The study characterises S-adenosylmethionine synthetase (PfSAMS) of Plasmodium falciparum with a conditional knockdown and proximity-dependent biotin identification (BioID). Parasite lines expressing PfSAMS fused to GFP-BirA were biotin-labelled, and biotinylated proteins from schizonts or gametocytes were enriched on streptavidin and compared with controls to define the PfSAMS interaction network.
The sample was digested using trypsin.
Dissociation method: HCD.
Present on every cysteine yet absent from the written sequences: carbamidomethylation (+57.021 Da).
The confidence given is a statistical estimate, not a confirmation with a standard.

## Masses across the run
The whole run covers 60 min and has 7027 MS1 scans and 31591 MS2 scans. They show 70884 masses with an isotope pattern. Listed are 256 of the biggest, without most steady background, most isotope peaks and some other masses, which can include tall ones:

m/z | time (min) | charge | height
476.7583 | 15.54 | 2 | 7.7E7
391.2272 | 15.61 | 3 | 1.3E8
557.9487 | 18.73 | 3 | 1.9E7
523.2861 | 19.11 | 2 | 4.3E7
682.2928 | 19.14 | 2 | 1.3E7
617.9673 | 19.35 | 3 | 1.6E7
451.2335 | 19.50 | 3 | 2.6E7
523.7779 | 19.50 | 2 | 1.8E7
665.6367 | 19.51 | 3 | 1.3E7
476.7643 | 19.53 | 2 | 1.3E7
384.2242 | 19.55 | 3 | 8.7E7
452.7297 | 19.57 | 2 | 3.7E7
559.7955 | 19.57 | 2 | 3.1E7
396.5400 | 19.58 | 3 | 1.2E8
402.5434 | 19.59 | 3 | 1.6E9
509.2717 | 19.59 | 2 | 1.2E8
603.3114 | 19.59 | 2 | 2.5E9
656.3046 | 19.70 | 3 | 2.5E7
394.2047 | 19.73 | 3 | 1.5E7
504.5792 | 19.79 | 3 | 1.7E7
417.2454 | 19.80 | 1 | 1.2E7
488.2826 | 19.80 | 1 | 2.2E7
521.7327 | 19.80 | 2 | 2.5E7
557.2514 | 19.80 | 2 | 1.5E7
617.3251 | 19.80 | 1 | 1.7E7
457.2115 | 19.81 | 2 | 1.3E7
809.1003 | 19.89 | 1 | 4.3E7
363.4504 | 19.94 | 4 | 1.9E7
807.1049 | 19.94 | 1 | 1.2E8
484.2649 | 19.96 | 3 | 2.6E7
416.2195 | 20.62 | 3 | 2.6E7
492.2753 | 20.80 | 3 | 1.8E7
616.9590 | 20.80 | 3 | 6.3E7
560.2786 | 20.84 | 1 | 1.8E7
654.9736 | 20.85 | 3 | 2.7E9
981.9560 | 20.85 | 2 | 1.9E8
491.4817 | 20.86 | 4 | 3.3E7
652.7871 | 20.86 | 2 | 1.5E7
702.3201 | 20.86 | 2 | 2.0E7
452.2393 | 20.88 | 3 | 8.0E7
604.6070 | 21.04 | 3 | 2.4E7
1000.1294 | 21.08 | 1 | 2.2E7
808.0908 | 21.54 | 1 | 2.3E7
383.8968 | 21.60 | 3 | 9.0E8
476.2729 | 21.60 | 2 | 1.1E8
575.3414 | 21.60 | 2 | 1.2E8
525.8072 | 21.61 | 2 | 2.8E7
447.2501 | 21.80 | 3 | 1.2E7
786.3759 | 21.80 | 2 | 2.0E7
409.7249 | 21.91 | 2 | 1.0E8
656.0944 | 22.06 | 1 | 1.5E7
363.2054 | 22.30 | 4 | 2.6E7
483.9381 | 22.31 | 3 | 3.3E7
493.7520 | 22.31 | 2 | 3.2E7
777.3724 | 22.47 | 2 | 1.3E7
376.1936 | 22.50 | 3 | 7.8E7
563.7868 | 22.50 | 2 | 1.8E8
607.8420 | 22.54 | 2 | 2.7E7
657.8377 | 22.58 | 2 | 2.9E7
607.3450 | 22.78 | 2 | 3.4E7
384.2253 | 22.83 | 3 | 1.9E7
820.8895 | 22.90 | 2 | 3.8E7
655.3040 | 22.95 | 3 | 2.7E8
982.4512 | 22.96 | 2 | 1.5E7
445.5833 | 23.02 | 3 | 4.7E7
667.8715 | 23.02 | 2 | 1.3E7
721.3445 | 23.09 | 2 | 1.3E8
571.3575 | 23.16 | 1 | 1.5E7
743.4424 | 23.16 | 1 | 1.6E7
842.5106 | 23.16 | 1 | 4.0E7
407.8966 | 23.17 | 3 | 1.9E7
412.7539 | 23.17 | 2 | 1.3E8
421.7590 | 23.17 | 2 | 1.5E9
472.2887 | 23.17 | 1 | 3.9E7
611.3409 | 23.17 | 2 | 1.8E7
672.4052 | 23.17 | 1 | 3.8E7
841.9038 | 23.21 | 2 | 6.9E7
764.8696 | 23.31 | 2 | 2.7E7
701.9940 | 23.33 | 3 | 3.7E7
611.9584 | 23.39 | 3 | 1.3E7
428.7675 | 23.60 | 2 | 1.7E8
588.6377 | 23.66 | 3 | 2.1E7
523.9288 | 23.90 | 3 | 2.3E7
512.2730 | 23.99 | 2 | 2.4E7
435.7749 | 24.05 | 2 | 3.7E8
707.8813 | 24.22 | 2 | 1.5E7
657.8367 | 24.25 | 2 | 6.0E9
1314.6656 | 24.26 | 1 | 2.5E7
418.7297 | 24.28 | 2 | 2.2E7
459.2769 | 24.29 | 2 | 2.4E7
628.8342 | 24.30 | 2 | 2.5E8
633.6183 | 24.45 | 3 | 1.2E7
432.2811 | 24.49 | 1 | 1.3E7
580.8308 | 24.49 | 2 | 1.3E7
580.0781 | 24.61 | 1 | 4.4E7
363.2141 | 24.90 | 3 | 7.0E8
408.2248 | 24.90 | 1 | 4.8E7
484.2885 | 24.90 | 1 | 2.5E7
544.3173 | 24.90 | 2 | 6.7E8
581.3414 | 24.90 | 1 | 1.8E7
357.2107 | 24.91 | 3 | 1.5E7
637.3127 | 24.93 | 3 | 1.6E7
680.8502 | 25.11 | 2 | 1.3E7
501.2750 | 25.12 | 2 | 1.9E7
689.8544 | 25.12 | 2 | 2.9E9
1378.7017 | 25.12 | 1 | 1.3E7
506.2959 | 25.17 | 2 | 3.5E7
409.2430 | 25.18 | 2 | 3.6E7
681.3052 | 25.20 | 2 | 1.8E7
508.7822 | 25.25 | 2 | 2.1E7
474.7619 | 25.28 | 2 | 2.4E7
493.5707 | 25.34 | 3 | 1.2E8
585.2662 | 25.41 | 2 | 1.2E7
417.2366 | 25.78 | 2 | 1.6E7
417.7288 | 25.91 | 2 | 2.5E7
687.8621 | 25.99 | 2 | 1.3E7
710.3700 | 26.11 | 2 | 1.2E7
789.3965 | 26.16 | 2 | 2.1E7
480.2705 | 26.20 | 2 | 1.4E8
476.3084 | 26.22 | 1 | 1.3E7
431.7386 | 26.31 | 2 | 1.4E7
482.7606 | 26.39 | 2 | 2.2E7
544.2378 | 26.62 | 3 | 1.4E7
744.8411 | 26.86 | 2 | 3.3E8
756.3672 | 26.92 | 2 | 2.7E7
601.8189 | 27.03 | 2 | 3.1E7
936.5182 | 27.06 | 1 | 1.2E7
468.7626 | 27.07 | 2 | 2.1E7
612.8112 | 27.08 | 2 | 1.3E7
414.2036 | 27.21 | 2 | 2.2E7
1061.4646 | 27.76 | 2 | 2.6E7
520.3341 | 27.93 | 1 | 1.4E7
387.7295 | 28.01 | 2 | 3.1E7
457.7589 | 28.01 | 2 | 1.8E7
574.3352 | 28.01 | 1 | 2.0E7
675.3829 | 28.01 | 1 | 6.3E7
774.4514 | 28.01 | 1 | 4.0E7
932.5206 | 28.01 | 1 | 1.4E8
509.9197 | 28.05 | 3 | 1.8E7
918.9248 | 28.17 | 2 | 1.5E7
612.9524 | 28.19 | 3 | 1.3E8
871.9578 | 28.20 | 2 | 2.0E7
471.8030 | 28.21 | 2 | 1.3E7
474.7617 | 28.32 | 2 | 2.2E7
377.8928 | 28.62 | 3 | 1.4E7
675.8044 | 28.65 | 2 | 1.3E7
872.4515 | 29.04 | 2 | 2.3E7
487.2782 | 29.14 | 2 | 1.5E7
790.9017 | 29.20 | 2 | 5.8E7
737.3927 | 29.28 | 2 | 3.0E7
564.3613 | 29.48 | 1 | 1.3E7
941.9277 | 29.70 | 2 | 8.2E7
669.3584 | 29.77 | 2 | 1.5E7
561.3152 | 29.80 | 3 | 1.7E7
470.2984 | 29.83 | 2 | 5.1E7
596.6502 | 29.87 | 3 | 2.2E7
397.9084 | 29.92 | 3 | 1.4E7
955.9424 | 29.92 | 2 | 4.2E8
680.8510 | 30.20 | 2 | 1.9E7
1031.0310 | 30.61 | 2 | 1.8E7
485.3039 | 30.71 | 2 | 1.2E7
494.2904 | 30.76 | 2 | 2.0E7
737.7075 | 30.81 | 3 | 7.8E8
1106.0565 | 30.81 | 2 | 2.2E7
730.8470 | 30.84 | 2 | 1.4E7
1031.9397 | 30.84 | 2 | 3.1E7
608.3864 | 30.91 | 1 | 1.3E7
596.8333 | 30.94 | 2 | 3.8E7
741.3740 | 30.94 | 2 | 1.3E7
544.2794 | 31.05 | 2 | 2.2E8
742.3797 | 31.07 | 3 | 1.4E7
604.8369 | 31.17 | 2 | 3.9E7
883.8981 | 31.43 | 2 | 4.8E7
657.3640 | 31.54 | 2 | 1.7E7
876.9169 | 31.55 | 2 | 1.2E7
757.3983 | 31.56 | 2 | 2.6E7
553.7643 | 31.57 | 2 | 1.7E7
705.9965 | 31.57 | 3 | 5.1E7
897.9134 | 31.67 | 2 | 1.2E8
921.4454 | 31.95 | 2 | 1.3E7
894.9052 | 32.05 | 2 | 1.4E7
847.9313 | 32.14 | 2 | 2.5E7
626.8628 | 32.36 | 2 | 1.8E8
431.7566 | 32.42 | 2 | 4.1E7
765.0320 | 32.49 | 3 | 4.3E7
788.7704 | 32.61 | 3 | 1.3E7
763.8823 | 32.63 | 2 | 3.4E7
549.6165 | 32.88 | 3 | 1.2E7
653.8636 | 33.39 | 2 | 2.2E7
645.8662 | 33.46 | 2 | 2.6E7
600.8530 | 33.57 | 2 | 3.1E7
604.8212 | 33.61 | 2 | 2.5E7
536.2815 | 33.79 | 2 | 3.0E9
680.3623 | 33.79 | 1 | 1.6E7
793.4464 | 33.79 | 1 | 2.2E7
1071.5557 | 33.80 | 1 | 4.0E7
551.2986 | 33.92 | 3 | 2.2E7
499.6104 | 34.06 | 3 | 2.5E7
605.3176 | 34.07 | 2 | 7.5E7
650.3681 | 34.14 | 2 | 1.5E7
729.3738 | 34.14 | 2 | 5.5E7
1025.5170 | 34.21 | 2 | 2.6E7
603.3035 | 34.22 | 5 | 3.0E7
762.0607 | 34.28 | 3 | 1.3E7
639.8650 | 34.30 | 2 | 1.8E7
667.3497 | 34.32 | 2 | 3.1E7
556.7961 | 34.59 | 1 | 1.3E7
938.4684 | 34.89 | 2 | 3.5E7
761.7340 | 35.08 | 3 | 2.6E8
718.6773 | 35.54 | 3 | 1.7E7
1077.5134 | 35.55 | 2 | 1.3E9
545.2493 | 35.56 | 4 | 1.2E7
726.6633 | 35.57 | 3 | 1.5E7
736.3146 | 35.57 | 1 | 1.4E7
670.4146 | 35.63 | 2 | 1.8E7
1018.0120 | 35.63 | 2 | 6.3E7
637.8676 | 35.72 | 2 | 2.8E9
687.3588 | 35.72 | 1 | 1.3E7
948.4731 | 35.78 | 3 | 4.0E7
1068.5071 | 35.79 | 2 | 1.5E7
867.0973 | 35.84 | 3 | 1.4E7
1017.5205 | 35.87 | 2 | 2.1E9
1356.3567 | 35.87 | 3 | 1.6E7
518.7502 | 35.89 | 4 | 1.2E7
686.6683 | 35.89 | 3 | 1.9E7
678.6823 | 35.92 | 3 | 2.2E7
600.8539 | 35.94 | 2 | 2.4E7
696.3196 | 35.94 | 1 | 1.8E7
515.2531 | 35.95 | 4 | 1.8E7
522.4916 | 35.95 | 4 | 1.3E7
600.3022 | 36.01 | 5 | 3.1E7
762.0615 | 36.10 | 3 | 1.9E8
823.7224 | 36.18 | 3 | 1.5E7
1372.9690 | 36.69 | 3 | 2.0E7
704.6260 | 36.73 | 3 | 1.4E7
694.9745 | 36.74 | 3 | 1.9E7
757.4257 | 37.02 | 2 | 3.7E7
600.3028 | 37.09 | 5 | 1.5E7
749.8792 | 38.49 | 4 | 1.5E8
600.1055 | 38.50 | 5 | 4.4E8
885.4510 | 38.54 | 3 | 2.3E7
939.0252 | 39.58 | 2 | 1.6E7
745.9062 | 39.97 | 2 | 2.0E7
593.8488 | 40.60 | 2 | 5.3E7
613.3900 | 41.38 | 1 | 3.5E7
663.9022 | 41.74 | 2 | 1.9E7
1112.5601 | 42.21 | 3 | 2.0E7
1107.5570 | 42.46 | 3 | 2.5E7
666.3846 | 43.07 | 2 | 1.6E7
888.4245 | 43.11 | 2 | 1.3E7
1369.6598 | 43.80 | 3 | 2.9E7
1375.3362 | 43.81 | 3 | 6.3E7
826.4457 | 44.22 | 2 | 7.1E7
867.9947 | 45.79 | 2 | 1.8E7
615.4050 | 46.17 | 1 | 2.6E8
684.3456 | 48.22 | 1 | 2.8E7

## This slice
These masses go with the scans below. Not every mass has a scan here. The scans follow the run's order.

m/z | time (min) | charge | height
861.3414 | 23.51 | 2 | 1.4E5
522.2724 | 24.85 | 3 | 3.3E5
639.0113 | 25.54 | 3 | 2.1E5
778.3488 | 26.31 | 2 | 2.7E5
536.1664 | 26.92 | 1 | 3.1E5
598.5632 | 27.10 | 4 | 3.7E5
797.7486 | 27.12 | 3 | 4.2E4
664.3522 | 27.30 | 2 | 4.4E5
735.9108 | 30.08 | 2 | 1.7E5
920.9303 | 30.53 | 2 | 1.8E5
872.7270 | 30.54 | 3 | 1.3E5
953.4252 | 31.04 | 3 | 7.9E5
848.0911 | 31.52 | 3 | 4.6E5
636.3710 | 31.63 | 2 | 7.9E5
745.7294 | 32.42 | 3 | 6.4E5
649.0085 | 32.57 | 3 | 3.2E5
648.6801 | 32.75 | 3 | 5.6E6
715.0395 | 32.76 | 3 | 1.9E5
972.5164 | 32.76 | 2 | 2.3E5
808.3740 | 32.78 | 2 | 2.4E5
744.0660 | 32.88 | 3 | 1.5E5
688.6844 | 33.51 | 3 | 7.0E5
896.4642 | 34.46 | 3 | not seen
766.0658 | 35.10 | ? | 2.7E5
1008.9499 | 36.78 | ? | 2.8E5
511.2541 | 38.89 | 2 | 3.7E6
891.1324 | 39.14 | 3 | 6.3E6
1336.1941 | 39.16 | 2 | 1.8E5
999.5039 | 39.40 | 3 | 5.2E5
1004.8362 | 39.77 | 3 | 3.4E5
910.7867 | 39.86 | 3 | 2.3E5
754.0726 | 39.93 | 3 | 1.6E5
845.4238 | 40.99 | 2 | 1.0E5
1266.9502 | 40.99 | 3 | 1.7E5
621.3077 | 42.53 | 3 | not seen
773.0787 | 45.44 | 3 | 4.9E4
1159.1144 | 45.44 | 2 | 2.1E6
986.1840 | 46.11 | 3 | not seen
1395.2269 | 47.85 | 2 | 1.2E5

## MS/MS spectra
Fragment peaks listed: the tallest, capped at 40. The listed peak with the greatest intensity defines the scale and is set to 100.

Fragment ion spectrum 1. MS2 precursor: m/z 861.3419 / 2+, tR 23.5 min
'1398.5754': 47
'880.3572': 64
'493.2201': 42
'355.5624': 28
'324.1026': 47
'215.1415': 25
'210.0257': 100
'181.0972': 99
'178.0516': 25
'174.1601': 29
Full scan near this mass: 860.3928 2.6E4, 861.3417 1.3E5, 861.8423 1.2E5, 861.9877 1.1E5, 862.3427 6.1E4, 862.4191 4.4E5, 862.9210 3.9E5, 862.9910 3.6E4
Annotation:
y7+ 880.3572
y11+ 1398.5754
b2+ 324.1026
y3+ 493.2201
Potential peptides:
  YCENFQNSADCWK (90%)

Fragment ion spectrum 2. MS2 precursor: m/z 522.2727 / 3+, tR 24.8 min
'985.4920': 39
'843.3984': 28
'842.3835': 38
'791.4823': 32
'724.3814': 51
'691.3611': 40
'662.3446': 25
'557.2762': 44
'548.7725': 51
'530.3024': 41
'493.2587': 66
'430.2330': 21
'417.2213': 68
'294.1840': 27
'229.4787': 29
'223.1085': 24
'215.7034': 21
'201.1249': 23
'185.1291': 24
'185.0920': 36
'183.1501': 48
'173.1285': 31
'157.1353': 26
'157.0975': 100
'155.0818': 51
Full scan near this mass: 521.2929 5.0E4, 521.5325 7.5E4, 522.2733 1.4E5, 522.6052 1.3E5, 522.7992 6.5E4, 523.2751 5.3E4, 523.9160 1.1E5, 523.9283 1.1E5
Annotation:
a2+ 157.0975
y4+ 417.2213
y9++ 493.2587
y7+ 724.3814
int PG 155.0818
y10-NH3++ 548.7725
y10++ 557.2762
y5+ 530.3024
y9+ 985.4920
b2+ 185.0920
y12++ 662.3446
Potential peptides:
  SPGPIQFNGHLGNAR (99%)

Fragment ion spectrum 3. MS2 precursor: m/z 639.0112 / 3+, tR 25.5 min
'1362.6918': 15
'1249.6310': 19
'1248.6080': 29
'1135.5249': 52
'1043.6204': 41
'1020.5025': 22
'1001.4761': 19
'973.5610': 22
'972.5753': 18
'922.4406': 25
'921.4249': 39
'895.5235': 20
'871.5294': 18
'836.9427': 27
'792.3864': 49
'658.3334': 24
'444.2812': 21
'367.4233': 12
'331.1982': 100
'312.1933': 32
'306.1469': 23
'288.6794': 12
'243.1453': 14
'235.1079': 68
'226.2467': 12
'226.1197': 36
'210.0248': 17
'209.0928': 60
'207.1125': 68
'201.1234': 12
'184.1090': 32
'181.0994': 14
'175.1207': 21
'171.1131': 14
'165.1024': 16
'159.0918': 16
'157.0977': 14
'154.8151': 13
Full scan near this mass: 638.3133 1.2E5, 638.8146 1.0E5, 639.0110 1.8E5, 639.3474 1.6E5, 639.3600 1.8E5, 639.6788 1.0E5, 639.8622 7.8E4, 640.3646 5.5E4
Annotation:
y10+ 1135.5249
y7+ 792.3864
y8+ 921.4249
b2-NH3+ 226.1197
int PTL 312.1933
y11+ 1248.6080
y15++ 836.9427
y9+ 1020.5025
y1+ 175.1207
b8+ 895.5235
b2+ 243.1453
Potential peptides:
  NKPTLILDVEGTDSKER (90%)

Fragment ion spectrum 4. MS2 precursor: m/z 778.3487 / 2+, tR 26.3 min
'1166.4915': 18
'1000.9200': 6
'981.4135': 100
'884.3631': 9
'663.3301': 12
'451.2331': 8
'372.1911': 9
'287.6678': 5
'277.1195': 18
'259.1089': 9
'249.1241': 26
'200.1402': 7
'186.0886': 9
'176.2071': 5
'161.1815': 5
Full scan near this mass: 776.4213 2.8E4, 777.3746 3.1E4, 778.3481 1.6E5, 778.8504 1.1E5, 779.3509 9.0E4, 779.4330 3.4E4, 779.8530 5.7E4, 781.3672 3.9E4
Annotation:
y8+ 981.4135
a2+ 249.1241
y10+ 1166.4915
b2+ 277.1195
y7+ 884.3631
int GQ 186.0886
b3-H2O+ 372.1911
b2-H2O+ 259.1089
y3+ 451.2331
Potential peptides:
  EFIGQPGCTDFER (90%)

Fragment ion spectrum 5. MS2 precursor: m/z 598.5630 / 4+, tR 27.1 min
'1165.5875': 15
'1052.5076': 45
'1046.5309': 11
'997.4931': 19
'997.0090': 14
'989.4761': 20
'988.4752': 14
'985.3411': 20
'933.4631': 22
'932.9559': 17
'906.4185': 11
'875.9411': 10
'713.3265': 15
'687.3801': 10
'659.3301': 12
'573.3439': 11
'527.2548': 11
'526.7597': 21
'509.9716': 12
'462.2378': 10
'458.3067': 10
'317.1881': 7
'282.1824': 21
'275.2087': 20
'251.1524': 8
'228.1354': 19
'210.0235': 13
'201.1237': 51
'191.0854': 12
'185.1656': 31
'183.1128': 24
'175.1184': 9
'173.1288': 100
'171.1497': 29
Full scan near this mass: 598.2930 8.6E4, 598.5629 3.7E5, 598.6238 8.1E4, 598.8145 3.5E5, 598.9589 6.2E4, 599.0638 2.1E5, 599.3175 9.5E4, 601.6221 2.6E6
Annotation:
a2+ 173.1288
b2+ 201.1237
y8+ 1052.5076
b2-H2O+ 183.1128
y15++ isotope 933.4631
y8++ 526.7597
b3-H2O+ 282.1824
y2+ 275.2087
int VQ 228.1354
y15++ 932.9559
y9+ 1165.5875
y5+ 713.3265
y16-NH3++ 988.4752
y17++ 1046.5309
Potential peptides:
  VTVVQDNENVKLPEICYDKK (90%)

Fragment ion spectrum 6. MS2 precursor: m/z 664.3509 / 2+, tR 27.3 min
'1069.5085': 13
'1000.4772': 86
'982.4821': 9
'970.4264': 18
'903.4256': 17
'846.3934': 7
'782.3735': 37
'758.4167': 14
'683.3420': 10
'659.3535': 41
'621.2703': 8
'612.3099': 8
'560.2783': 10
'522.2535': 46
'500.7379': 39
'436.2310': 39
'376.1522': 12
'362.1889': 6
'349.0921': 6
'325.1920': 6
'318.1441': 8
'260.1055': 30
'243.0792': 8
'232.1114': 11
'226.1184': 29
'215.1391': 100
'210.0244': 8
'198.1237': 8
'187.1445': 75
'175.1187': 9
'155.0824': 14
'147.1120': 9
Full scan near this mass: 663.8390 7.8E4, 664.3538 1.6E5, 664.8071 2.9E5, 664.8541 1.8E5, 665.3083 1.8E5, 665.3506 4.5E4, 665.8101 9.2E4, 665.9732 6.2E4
Annotation:
b2+ 215.1391
y9+ 1000.4772
a2+ 187.1445
y9++ 500.7379
y8+ 903.4256
int PG 155.0824
y6+ 683.3420
y9-H2O+ 982.4821
y1+ 147.1120
y5+ 612.3099
int PGY 318.1441
y7+ 846.3934
Potential peptides:
  TLIPGYASYTNK (99%)

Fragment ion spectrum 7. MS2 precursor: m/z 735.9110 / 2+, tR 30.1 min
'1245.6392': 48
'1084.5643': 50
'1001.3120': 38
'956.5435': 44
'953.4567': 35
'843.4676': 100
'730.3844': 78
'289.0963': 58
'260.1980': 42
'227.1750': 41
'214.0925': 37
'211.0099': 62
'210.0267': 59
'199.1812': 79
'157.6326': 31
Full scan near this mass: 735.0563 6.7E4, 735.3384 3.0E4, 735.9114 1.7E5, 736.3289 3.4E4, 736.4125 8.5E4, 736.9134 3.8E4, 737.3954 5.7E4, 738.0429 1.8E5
Annotation:
y7+ 843.4676
a2+ 199.1812
y6+ 730.3844
int CQ 289.0963
y8+ 956.5435
y2+ 260.1980
b2+ 227.1750
Potential peptides:
  ILCQLLNNQNLK (90%)

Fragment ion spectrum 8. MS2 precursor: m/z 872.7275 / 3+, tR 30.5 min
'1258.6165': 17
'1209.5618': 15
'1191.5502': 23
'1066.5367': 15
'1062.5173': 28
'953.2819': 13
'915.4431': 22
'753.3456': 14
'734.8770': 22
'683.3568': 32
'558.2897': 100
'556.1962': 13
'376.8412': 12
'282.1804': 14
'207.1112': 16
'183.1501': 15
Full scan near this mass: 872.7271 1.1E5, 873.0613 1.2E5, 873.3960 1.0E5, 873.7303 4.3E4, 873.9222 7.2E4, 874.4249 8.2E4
Annotation:
y5+ 558.2897
y9+ 1062.5173
y10+ 1191.5502
y8+ 915.4431
a2+ 207.1112
Potential peptides:
  FSGWKEDISTCNEFDELPENAK (60%)

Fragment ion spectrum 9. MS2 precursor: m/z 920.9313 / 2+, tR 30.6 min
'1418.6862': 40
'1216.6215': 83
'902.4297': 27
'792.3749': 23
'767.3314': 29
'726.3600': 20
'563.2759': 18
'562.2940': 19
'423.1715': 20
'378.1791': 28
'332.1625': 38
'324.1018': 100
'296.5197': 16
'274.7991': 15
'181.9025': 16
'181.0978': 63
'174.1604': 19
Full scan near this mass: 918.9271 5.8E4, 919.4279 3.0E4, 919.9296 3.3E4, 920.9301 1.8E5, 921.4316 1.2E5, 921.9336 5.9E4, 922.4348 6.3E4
Annotation:
b2+ 324.1018
y11+ 1216.6215
y13+ 1418.6862
y3+ 378.1791
y8-NH3+ 902.4297
b3+ 423.1715
y5+ 562.2940
Potential peptides:
  YCVSDPTVDEIALACK (90%)

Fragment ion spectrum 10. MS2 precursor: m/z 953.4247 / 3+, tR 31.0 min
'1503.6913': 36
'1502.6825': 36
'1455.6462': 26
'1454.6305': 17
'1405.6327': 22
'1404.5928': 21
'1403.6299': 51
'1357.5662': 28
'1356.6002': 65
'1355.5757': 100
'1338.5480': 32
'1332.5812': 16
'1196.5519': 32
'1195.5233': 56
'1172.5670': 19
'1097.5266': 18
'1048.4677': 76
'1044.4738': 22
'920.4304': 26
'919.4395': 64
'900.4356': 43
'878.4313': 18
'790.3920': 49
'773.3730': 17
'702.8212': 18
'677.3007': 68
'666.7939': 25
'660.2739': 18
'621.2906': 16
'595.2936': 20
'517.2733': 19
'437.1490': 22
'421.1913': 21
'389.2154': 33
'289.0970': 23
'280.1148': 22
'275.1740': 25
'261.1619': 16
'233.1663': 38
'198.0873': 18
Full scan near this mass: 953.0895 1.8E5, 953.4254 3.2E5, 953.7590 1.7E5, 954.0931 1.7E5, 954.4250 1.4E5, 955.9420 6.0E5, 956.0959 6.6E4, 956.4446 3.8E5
Annotation:
y11+ 1355.5757
y9+ 1048.4677
y6+ 677.3007
y8+ 919.4395
y10+ 1195.5233
b14+ 1403.6299
y7+ 790.3920
b8+ 900.4356
a2+ 233.1663
b15+ isotope 1503.6913
b15+ 1502.6825
y4+ 389.2154
y11-NH3+ 1338.5480
y12+ isotope 1455.6462
y3+ 275.1740
b13++ 666.7939
int CQ 289.0970
b10+ 1044.4738
int CFE 437.1490
b3+ 421.1913
y5+ 517.2733
b12+ 1172.5670
b11-H2O+ 1097.5266
y6-NH3+ 660.2739
y12+ 1454.6305
y7-NH3+ 773.3730
b13+ 1332.5812
b2+ 261.1619
Potential peptides:
  FLCVSHGVGSAGCAVCFEELCQNGAK with an M+1 precursor (99%)

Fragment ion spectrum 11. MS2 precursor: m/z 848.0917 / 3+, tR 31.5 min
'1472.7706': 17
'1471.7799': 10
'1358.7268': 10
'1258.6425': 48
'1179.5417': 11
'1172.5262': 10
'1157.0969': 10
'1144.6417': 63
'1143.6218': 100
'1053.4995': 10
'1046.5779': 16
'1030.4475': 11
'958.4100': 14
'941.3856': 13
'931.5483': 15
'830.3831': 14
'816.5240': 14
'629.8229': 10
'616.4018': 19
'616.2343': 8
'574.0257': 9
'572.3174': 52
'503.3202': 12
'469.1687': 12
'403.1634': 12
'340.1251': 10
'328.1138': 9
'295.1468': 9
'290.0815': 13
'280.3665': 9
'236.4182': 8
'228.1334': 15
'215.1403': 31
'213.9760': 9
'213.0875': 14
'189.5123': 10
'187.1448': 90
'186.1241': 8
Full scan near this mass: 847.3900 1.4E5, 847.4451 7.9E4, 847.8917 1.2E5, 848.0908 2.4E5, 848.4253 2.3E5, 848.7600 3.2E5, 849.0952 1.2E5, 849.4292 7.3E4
Annotation:
y10+ 1143.6218
a2+ 187.1448
y10++ 572.3174
y11+ 1258.6425
b2+ 215.1403
y5+ 616.4018
y13+ isotope 1472.7706
y9+ 1046.5779
y8+ 931.5483
int IN 228.1334
y7+ 816.5240
b8+ 958.4100
int DP 213.0875
b8-NH3+ 941.3856
y4+ 503.3202
y11++ 629.8229
y13+ 1471.7799
b9-H2O+ 1053.4995
int DPD 328.1138
Potential peptides:
  TLQNNEEEINVDPDDSILDLKK (90%)

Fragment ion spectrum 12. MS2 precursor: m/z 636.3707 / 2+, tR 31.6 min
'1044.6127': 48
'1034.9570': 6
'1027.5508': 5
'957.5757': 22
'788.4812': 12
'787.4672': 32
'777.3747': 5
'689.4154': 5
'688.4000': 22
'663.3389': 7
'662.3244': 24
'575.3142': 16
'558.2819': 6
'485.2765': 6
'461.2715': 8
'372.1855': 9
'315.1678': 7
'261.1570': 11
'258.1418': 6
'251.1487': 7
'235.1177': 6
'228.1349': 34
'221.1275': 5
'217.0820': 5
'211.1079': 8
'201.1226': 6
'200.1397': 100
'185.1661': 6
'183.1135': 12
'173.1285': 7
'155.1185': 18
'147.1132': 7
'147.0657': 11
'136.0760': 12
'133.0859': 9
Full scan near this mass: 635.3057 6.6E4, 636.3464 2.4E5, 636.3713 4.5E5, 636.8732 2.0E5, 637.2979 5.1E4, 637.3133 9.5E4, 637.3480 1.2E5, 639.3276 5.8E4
Annotation:
a2+ 200.1397
y10+ 1044.6127
b2+ 228.1349
y7+ 787.4672
y9+ 957.5757
y6+ 688.4000
y5+ 575.3142
int LS-H2O 183.1135
y2+ 261.1570
b4+ 372.1855
y4+ 461.2715
b2-NH3+ 211.1079
b3+ 315.1678
y1+ 147.1132
int LS-CO 173.1285
b5+ 485.2765
y5-NH3+ 558.2819
int LS 201.1226
Potential peptides:
  NLSGIVLNSINK (99%)

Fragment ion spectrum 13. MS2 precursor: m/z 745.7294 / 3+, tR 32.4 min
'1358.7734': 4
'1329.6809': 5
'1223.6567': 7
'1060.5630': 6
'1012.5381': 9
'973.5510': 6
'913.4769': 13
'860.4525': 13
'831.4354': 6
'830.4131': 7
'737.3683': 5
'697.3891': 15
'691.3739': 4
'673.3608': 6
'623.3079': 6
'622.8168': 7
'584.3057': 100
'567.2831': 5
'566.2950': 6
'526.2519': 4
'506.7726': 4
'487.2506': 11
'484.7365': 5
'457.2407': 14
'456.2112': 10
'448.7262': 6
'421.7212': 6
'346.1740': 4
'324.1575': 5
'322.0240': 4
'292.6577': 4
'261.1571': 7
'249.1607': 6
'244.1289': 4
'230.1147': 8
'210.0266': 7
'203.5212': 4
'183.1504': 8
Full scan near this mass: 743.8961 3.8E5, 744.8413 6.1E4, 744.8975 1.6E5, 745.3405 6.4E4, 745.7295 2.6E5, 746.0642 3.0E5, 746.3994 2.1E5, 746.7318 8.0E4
Annotation:
y5+ 584.3057
y6+ 697.3891
b8++ 457.2407
y7+ 860.4525
b8+ 913.4769
y4+ 487.2506
b9+ 1012.5381
b2+ 230.1147
b11-H2O++ 622.8168
y2+ 261.1571
b7++ 421.7212
y5-H2O+ 566.2950
b8-NH3++ 448.7262
y9+ 1060.5630
y8+ 973.5510
b11-NH3++ 623.3079
int PPE 324.1575
y5-NH3+ 567.2831
b9++ 506.7726
y5++ 292.6577
y4++ 244.1289
Potential peptides:
  TQNKIEQAVYSIYLPPENK (99%)

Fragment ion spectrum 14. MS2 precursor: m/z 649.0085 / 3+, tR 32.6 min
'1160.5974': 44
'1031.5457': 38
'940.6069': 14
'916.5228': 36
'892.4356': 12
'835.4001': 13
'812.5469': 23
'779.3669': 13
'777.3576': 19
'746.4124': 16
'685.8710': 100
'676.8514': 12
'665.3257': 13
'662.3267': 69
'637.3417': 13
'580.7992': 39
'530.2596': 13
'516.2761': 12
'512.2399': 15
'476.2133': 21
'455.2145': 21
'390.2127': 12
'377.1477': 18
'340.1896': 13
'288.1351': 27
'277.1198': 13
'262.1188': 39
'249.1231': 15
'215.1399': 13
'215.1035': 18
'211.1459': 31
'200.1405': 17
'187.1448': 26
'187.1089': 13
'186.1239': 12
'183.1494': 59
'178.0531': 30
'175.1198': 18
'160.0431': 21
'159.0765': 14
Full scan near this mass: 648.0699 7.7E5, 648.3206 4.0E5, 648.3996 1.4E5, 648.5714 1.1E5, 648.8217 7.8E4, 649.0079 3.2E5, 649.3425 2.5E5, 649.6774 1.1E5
Annotation:
y12++ 685.8710
int PI-CO 183.1494
y10+ 1160.5974
y10++ 580.7992
int FN 262.1188
y9+ 1031.5457
y8+ 916.5228
int PI 211.1459
b4+ 476.2133
int PIEN(+0.98) 455.2145
int DFN 377.1477
y1+ 175.1198
b2+ 215.1035
y6+ 746.4124
int PIEN(+0.98)G 512.2399
a2+ 187.1089
y11++ 637.3417
int PIE 340.1896
y12-H2O++ 676.8514
y9++ 516.2761
y3+ 390.2127
Potential peptides:
  VDFNVPIEN(+0.98)GIIKDTNR (99%)

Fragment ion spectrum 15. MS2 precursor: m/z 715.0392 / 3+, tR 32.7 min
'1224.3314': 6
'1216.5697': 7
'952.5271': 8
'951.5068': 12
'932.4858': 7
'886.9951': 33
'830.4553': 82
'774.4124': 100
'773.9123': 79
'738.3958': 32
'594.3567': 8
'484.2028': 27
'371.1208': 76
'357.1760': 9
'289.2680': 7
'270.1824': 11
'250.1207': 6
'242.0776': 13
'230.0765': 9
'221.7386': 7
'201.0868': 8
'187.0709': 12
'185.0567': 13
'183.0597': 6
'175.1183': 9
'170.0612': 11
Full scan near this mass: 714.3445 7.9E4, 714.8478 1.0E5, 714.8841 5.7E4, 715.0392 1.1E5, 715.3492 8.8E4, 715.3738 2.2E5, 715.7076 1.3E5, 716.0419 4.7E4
Annotation:
y12++ isotope 774.4124
y13++ 830.4553
y12++ 773.9123
b4+ 371.1208
y14++ 886.9951
y11++ 738.3958
b5+ 484.2028
b2+ 185.0567
b3+ 242.0776
y15++ 951.5068
int GE 187.0709
y1+ 175.1183
Potential peptides:
  SN(-17.03)GELLACEQIKERFPLR (40%)

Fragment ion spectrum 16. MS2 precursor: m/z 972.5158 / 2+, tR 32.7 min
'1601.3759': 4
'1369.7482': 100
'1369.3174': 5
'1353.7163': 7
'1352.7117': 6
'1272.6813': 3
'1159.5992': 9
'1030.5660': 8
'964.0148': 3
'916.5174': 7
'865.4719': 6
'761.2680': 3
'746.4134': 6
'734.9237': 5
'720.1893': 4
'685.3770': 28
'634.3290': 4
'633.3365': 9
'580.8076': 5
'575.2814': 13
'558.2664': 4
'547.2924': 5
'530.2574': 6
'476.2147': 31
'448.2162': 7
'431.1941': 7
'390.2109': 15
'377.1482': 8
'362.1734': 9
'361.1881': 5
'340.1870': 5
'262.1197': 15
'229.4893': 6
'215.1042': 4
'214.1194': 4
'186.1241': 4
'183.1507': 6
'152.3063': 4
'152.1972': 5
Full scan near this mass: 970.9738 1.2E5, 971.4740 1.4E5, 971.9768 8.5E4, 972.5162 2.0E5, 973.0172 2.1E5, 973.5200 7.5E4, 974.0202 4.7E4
Compared with scan 14, the neutral mass is about 0.99 Da lighter. Recurring here: that scan's b2+, b4+, y3+, y6+ and y8+. Moved by the same mass, divided by the ion's charge: that scan's y9+ to 1030.5660, y10+ to 1159.5992, y12++ to 685.3770.
Annotation:
y12+ 1369.7482
b4+ 476.2147
y12++ 685.3770
int FN 262.1197
y3+ 390.2109
b5+ 575.2814
y5+ 633.3365
b3+ 362.1734
y10+ 1159.5992
int DFN 377.1482
y9+ 1030.5660
y8+ 916.5174
y12-NH3+ isotope 1353.7163
y12-NH3+ 1352.7117
y6+ 746.4134
y15++ 865.4719
int PIE 340.1870
y13++ 734.9237
int FNV 361.1881
a5+ 547.2924
int NV 214.1194
b5-NH3+ 558.2664
int NV-CO 186.1241
b2+ 215.1042
p-NH3++ 964.0148
y11+ 1272.6813
Potential peptides:
  VDFNVPIENGIIKDTNR (99%)

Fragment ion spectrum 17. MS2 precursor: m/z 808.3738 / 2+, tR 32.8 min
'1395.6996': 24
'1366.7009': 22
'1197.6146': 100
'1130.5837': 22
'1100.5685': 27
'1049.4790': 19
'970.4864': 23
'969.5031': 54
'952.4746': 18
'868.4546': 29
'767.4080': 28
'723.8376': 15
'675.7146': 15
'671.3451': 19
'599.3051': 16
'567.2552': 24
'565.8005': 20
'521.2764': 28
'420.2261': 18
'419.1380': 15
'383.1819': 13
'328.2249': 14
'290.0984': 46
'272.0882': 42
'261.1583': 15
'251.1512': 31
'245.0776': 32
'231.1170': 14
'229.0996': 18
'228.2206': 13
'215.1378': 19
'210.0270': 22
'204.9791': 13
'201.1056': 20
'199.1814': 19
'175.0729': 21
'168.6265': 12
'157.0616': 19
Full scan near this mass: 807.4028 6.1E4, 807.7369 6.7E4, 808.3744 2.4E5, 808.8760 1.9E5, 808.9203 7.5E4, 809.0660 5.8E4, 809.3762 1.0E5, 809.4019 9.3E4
Annotation:
y10+ 1197.6146
y8+ 969.5031
b3+ 290.0984
b3-H2O+ 272.0882
int DE 245.0776
y7+ 868.4546
y6+ 767.4080
y4+ 521.2764
y9+ 1100.5685
b2+ 175.0729
int PM-CO 201.1056
b2-H2O+ 157.0616
y3+ 420.2261
int PM 229.0996
y8-NH3+ 952.4746
y10++ 599.3051
b4+ 419.1380
Potential peptides:
  SSDEPMTTFVTCLK (99%)

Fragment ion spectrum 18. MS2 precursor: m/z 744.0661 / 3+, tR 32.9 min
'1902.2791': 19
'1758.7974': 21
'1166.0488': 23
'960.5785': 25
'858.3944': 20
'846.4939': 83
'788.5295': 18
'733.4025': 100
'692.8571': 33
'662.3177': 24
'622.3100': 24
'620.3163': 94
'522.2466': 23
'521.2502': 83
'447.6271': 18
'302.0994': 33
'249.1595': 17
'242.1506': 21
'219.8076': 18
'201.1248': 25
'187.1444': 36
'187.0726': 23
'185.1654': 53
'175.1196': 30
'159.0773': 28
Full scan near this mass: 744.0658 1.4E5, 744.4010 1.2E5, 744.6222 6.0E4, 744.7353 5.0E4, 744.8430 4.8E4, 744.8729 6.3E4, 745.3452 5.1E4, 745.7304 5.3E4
Annotation:
y7+ 733.4025
y6+ 620.3163
y8+ 846.4939
y5+ 521.2502
b3+ 302.0994
b12++ 692.8571
y1+ 175.1196
a2+ 159.0773
b2+ 187.0726
Potential peptides:
  DADVKKEEINEIILVGGMTR (90%)

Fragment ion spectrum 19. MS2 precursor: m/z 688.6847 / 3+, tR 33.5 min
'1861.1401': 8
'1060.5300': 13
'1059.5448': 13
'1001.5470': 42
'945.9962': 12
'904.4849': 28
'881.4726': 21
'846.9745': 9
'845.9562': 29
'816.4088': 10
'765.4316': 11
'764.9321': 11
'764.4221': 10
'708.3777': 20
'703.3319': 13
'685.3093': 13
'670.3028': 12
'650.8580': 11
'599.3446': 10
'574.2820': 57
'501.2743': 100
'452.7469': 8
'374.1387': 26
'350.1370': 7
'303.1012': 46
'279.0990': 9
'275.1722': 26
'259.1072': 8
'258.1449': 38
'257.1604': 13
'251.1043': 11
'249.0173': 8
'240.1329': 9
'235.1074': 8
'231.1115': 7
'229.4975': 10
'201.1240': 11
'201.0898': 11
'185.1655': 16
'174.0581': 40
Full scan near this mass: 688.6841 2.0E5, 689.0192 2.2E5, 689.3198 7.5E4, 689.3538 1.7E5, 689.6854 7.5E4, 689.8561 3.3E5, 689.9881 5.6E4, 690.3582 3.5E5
Annotation:
y5+ 574.2820
b2+ 303.1012
b1+ 174.0581
y2-NH3+ 258.1449
y14++ 845.9562
b3+ 374.1387
y2+ 275.1722
y15++ 881.4726
y2-H2O+ 257.1604
y6-H2O+ 685.3093
y9+ 1059.5448
y6+ 703.3319
y16++ 945.9962
y11++ 650.8580
y7+ 816.4088
y13++ 764.4221
int AY 235.1074
Potential peptides:
  (+42.01)-MEAYLNKIDKIEPSDQK (99%)

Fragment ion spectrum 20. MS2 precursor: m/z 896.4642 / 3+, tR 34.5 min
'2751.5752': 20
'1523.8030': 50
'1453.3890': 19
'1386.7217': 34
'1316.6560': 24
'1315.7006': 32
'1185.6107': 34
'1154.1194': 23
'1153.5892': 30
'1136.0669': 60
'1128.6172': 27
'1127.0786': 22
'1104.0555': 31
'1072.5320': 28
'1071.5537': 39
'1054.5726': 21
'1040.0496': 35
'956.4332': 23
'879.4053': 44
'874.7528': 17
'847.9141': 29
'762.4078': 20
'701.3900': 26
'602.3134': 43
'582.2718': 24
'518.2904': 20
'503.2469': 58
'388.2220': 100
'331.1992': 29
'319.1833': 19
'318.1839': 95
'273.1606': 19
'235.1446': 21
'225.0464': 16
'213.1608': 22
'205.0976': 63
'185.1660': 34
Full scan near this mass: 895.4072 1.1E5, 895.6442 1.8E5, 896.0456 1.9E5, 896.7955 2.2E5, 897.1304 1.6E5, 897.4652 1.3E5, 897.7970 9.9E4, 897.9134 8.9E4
Annotation:
y4+ 388.2220
b3+ 318.1839
b2+ 205.0976
y22++ 1136.0669
y5+ 503.2469
y15+ 1523.8030
y6+ 602.3134
y21++ 1071.5537
int IV-CO 185.1660
y23++ 1185.6107
y14+ 1386.7217
y13+ 1315.7006
y3+ 331.1992
y7+ 701.3900
int IV 213.1608
y22-H2O++ 1127.0786
y15++ 762.4078
Potential peptides:
  FGIVEGLM(+15.99)TTVHASTANQLVVDGPSK (90%)

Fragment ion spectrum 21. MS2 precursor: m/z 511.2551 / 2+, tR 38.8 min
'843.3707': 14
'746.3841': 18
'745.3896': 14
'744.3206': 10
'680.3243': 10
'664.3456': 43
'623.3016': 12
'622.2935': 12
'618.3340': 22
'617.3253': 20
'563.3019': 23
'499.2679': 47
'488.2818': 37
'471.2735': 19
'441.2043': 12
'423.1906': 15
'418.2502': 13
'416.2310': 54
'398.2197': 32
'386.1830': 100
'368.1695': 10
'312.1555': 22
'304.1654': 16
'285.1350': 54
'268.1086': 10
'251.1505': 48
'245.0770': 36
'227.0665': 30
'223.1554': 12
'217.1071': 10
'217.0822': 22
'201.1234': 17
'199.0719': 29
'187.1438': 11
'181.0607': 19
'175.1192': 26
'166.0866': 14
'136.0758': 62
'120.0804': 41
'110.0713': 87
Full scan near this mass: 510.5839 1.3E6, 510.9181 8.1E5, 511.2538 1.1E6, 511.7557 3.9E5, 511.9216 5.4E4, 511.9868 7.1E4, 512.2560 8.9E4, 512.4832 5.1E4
Annotation:
int TFH 386.1830
Imm-H 110.0713
y3+ 416.2310
int ITFH 499.2679
y5+ 664.3456
Imm-F 120.0804
b2+ 245.0770
y3-H2O+ 398.2197
b2-H2O+ 227.0665
y4+ 563.3019
a2+ 217.0822
y1+ 166.0866
b4-H2O+ 441.2043
int TFH-H2O 368.1695
Potential peptides:
  EDITFHLF (99%)

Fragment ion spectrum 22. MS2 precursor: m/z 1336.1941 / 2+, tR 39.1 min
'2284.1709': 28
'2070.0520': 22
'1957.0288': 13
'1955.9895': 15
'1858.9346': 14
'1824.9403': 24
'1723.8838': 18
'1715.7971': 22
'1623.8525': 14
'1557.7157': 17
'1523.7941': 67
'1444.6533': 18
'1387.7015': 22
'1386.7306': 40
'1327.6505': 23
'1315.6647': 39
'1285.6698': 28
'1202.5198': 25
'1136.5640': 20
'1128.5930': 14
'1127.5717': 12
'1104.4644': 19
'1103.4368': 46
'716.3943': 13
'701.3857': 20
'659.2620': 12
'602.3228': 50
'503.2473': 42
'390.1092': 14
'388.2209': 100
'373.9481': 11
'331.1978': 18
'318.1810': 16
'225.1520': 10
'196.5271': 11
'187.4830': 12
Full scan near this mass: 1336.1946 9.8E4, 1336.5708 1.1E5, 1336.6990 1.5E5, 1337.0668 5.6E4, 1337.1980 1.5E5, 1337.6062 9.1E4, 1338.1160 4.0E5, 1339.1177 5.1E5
Compared with scan 20, the neutral mass is about 16.00 Da lighter. The peaks in common include that scan's b3+, y3+, y4+, y5+, y6+, y7+, y14+ and y15+.
Annotation:
y4+ 388.2209
y15+ 1523.7941
y6+ 602.3228
y5+ 503.2473
y14+ 1386.7306
y13+ 1315.6647
b12+ 1285.6698
b22+ 2284.1709
y18+ 1824.9403
b20+ 2070.0520
y7+ 701.3857
y17+ 1723.8838
y3+ 331.1978
b3+ 318.1810
y19+ 1955.9895
b7+ 716.3943
Potential peptides:
  FGIVEGLMTTVHASTANQLVVDGPSK (90%)

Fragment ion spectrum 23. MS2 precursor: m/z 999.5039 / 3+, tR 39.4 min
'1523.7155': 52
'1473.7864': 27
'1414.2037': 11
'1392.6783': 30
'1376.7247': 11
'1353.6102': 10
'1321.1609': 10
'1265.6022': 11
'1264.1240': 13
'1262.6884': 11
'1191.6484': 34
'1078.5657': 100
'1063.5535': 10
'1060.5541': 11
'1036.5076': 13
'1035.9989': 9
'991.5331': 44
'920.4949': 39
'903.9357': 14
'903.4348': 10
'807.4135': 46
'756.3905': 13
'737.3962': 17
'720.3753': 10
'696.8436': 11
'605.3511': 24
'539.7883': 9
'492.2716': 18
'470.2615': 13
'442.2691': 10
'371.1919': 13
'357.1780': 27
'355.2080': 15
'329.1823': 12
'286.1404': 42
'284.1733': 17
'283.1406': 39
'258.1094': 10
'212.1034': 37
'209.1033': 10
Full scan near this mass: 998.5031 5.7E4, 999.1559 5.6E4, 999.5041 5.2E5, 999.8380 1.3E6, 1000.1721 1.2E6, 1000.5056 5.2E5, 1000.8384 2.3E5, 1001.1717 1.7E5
Annotation:
y10+ 1078.5657
b15+ 1523.7155
y7+ 807.4135
y9+ 991.5331
b3+ 286.1404
int PNA 283.1406
y8+ 920.4949
int PN 212.1034
y11+ 1191.6484
b14+ 1392.6783
y14+ 1473.7864
b4+ 357.1780
y5+ 605.3511
y4+ 492.2716
y14++ 737.3962
y2+ 284.1733
y3+ 355.2080
b18++ isotope 903.9357
y19++ isotope 1036.5076
int ADAL 371.1919
y24++ 1264.1240
b5+ 470.2615
b8+ 756.3905
a4+ 329.1823
y12+ 1262.6884
y10-H2O+ 1060.5541
b14++ 696.8436
y13+ 1376.7247
int ADA 258.1094
b11+ 1063.5535
y6+ 720.3753
int AH 209.1033
a5+ 442.2691
b18++ 903.4348
y10++ 539.7883
y19++ 1035.9989
Potential peptides:
  VADALTNAVAHVDDMPNALSALSDLHAHK (99%)

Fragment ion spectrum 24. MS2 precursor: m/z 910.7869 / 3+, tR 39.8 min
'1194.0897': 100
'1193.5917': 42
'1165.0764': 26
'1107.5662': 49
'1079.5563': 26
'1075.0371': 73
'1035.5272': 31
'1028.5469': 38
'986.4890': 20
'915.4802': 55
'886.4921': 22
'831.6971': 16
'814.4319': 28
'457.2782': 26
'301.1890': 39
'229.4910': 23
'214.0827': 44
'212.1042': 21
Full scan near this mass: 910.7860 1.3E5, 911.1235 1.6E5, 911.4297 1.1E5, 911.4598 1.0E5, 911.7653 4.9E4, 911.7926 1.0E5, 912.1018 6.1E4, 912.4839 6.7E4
Annotation:
y24++ isotope 1194.0897
y9+ 915.4802
y22++ 1107.5662
b3-H2O+ 214.0827
y24++ 1193.5917
y3+ 301.1890
y20++ 1035.5272
y8+ 814.4319
y23++ 1165.0764
y5+ 457.2782
Potential peptides:
  GSSLGDGSGAGDRVMNQLLTEIDGVGPK (90%)

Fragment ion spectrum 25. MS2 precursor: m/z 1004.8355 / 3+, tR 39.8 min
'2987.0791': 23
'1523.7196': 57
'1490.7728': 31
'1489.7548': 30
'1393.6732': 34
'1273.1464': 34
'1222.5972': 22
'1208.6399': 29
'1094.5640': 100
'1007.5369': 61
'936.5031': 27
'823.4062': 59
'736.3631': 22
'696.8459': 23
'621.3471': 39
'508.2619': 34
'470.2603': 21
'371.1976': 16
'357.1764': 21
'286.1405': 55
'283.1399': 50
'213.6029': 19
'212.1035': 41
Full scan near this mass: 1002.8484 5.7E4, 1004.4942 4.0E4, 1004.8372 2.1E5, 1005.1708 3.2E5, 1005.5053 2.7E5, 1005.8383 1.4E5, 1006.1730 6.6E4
Annotation:
y10+ 1094.5640
y9+ 1007.5369
y7+ 823.4062
b15+ 1523.7196
b3+ 286.1405
y2-NH3+ 283.1399
int PN 212.1035
y5+ 621.3471
y4+ 508.2619
y14+ 1489.7548
y8+ 936.5031
b14++ 696.8459
y6+ 736.3631
b4+ 357.1764
b5+ 470.2603
y3+ 371.1976
Potential peptides:
  VADALTNAVAHVDDMPNALSALSDLHAH(+15.99)K (30%)
  VADALTNAVAHVDDMPNALSALSDLH(+15.99)AHK (10%)
Same sequence; the site is what is uncertain.

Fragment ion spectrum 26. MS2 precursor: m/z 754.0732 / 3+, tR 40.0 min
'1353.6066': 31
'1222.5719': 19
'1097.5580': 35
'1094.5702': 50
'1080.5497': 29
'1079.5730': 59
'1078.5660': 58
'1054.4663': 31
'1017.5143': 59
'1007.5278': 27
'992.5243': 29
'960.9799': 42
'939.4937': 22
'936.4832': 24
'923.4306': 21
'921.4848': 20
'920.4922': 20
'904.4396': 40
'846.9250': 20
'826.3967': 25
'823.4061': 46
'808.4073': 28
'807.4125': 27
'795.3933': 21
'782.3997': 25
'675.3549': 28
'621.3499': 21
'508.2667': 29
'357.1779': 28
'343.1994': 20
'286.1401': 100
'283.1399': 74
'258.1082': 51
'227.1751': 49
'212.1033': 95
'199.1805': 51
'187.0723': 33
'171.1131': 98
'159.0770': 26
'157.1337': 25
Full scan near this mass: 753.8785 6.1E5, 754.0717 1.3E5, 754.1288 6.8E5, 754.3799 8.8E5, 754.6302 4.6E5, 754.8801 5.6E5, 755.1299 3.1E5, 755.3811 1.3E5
Annotation:
y18++ 1017.5143
a2+ 199.1805
b2+ 227.1751
y17++ 960.9799
y16++ 904.4396
y12++ 675.3549
y14++ 782.3997
y15++ 846.9250
Potential peptides:
  IIILDEVDSMTTAAQQSLRR (90%)
Probable second peptide in the scan: VADALTNAVAHVDDM(+15.99)PNALSALSDLHAHK (4+, m/z 753.88): b2+ 171.1131, b3+ 286.1401, b4+ 357.1779, y7+ 807.4125, y8+ 920.4922, y10+ 1078.5660

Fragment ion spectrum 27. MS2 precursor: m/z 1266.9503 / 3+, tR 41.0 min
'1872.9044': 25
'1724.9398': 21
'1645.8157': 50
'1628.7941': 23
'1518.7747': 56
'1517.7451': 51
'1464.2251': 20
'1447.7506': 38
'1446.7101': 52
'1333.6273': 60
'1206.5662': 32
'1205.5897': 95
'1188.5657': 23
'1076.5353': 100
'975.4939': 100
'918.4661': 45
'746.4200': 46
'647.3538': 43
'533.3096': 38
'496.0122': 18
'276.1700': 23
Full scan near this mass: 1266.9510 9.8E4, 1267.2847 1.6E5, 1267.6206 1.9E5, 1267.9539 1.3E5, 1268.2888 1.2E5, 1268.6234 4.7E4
Annotation:
y11+ 1076.5353
y10+ 975.4939
y12+ 1205.5897
y13+ 1333.6273
y14+ 1446.7101
y15+ 1517.7451
y16+ 1645.8157
y7+ 746.4200
y9+ 918.4661
y6+ 647.3538
y5+ 533.3096
y18+ 1872.9044
y2+ 276.1700
y16-NH3+ 1628.7941
y12-NH3+ 1188.5657
Potential peptides:
  YASQLSSLQEMGFLDNAANIQALQETGGDVNSAVTR (90%)

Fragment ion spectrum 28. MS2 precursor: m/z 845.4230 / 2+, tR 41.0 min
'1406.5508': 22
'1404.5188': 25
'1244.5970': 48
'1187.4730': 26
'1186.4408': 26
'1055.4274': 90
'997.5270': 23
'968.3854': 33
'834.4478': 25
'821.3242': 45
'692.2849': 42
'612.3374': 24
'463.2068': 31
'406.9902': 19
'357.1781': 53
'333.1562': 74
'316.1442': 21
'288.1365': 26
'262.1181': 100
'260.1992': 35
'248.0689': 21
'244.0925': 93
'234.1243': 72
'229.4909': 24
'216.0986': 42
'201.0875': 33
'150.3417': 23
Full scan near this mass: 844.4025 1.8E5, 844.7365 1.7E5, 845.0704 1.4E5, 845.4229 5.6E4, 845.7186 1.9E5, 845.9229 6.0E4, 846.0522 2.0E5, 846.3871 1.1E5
Annotation:
b2+ 262.1181
b3+ 333.1562
a2+ 234.1243
y10+ 1244.5970
y2+ 260.1992
y8+ 997.5270
Potential peptides:
  NFALSCFQYALDLK (90%)

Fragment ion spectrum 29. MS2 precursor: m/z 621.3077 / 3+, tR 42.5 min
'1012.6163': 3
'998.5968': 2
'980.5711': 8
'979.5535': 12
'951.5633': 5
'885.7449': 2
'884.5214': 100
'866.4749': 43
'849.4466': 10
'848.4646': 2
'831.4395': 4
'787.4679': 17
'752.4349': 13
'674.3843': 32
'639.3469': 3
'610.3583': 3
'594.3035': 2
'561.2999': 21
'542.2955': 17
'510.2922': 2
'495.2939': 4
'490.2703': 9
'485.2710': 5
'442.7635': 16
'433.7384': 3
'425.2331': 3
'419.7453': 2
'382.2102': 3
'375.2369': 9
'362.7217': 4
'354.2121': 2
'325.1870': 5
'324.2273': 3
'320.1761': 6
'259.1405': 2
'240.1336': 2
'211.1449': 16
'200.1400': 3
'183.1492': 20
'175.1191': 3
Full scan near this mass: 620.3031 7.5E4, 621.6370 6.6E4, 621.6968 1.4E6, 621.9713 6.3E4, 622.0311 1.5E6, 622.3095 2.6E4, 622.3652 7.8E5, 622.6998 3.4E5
Annotation:
y7+ 866.4749
y8+ 979.5535
y7-NH3+ 849.4466
y8++ 490.2703
y5++ 320.1761
y7++ 433.7384
y1+ 175.1191
y5+ 639.3469
Potential peptides:
  QAHKCEELLNAQHQR (60%)

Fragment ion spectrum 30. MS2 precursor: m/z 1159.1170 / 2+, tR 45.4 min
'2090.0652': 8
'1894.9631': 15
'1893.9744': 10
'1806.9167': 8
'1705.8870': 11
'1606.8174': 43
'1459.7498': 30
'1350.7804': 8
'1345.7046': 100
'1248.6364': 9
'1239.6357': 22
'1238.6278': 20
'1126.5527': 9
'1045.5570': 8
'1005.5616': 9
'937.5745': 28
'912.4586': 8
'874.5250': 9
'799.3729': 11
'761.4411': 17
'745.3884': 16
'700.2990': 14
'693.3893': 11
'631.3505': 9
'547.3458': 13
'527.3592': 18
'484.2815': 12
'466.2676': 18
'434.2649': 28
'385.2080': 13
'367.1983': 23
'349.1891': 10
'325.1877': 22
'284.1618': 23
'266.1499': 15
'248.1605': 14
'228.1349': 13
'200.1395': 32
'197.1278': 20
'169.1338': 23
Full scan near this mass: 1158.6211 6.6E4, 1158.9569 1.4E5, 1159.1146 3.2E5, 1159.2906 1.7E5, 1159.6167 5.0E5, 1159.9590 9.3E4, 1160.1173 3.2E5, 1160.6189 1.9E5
Annotation:
y12+ 1345.7046
y14+ 1606.8174
a2+ 200.1395
y13+ 1459.7498
y4+ 434.2649
int PV-CO 169.1338
int PVS 284.1618
b3+ 325.1877
int PV 197.1278
y7+ 761.4411
y17+ isotope 1894.9631
int PVS-H2O 266.1499
y2+ 248.1605
int PNEMID 700.2990
b2+ 228.1349
int PVST 385.2080
y5+ 547.3458
b7-H2O+ 693.3893
y15+ 1705.8870
y17+ 1893.9744
int PVSTVF 631.3505
y9+ 1005.5616
y8+ 874.5250
Potential peptides:
  NLPVSTVFNPNEMIDVISVTK (99%)

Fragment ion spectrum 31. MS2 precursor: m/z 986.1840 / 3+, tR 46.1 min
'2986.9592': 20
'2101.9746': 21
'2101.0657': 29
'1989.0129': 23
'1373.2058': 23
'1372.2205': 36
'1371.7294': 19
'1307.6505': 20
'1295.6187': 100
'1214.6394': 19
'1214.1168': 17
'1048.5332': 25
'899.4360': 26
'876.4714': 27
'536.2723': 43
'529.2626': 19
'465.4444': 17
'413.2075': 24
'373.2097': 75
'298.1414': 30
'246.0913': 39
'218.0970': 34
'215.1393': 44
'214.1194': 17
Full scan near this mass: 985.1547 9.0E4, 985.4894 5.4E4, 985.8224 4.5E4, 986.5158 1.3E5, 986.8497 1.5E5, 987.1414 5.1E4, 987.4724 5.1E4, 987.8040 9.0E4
Annotation:
y3+ 373.2097
b2+ 215.1393
y4+ 536.2723
y18+ 2101.0657
y7+ 876.4714
y9+ 1048.5332
b4-H2O+ 413.2075
y21++ 1214.1168
Potential peptides:
  TIESVNVIISTYTDKLMGDIQVYPEK (90%)

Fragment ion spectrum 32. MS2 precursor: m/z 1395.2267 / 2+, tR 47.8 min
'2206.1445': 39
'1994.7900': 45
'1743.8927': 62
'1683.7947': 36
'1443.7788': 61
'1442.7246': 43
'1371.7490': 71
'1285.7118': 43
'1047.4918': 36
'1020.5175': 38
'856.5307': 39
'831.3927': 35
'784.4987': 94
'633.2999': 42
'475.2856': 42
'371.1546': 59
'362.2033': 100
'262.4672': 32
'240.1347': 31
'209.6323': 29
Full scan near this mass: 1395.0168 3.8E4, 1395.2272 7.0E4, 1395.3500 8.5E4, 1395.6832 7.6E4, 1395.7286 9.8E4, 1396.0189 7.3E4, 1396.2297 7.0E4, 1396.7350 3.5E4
Annotation: no assignments
Potential peptides: no confident match

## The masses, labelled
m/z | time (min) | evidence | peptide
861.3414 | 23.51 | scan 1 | YCENFQNSADCWK
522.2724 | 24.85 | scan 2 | SPGPIQFNGHLGNAR
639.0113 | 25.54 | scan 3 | NKPTLILDVEGTDSKER
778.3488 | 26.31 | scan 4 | EFIGQPGCTDFER
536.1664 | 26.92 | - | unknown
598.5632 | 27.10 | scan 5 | VTVVQDNENVKLPEICYDKK
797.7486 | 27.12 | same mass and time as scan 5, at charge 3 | VTVVQDNENVKLPEICYDKK
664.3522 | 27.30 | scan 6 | TLIPGYASYTNK
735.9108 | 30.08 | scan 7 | ILCQLLNNQNLK
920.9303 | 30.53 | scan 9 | YCVSDPTVDEIALACK
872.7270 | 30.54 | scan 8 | FSGWKEDISTCNEFDELPENAK (uncertain)
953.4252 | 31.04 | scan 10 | FLCVSHGVGSAGCAVCFEELCQNGAK with an M+1 precursor
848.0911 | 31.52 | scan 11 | TLQNNEEEINVDPDDSILDLKK
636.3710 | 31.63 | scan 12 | NLSGIVLNSINK
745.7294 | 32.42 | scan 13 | TQNKIEQAVYSIYLPPENK
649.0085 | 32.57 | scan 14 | VDFNVPIEN(+0.98)GIIKDTNR
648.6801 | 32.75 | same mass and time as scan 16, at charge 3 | VDFNVPIENGIIKDTNR
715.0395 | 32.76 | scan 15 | SN(-17.03)GELLACEQIKERFPLR (only a guess)
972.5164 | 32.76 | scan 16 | VDFNVPIENGIIKDTNR
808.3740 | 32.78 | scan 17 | SSDEPMTTFVTCLK
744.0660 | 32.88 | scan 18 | DADVKKEEINEIILVGGMTR
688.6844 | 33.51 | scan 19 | (+42.01)-MEAYLNKIDKIEPSDQK
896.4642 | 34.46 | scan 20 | FGIVEGLM(+15.99)TTVHASTANQLVVDGPSK
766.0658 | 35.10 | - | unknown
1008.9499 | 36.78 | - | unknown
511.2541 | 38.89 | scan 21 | EDITFHLF
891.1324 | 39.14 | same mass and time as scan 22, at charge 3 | FGIVEGLMTTVHASTANQLVVDGPSK
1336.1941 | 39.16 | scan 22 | FGIVEGLMTTVHASTANQLVVDGPSK
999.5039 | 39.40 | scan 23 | VADALTNAVAHVDDMPNALSALSDLHAHK
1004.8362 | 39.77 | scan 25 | VADALTNAVAHVDDMPNALSALSDLHAH(+15.99)K (only a guess)
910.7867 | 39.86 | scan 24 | GSSLGDGSGAGDRVMNQLLTEIDGVGPK
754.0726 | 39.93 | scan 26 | IIILDEVDSMTTAAQQSLRR
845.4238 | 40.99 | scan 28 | NFALSCFQYALDLK
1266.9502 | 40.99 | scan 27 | YASQLSSLQEMGFLDNAANIQALQETGGDVNSAVTR
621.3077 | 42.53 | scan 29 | QAHKCEELLNAQHQR (uncertain)
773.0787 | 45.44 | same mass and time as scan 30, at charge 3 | NLPVSTVFNPNEMIDVISVTK
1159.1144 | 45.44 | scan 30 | NLPVSTVFNPNEMIDVISVTK
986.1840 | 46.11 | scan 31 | TIESVNVIISTYTDKLMGDIQVYPEK
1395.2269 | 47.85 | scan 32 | unknown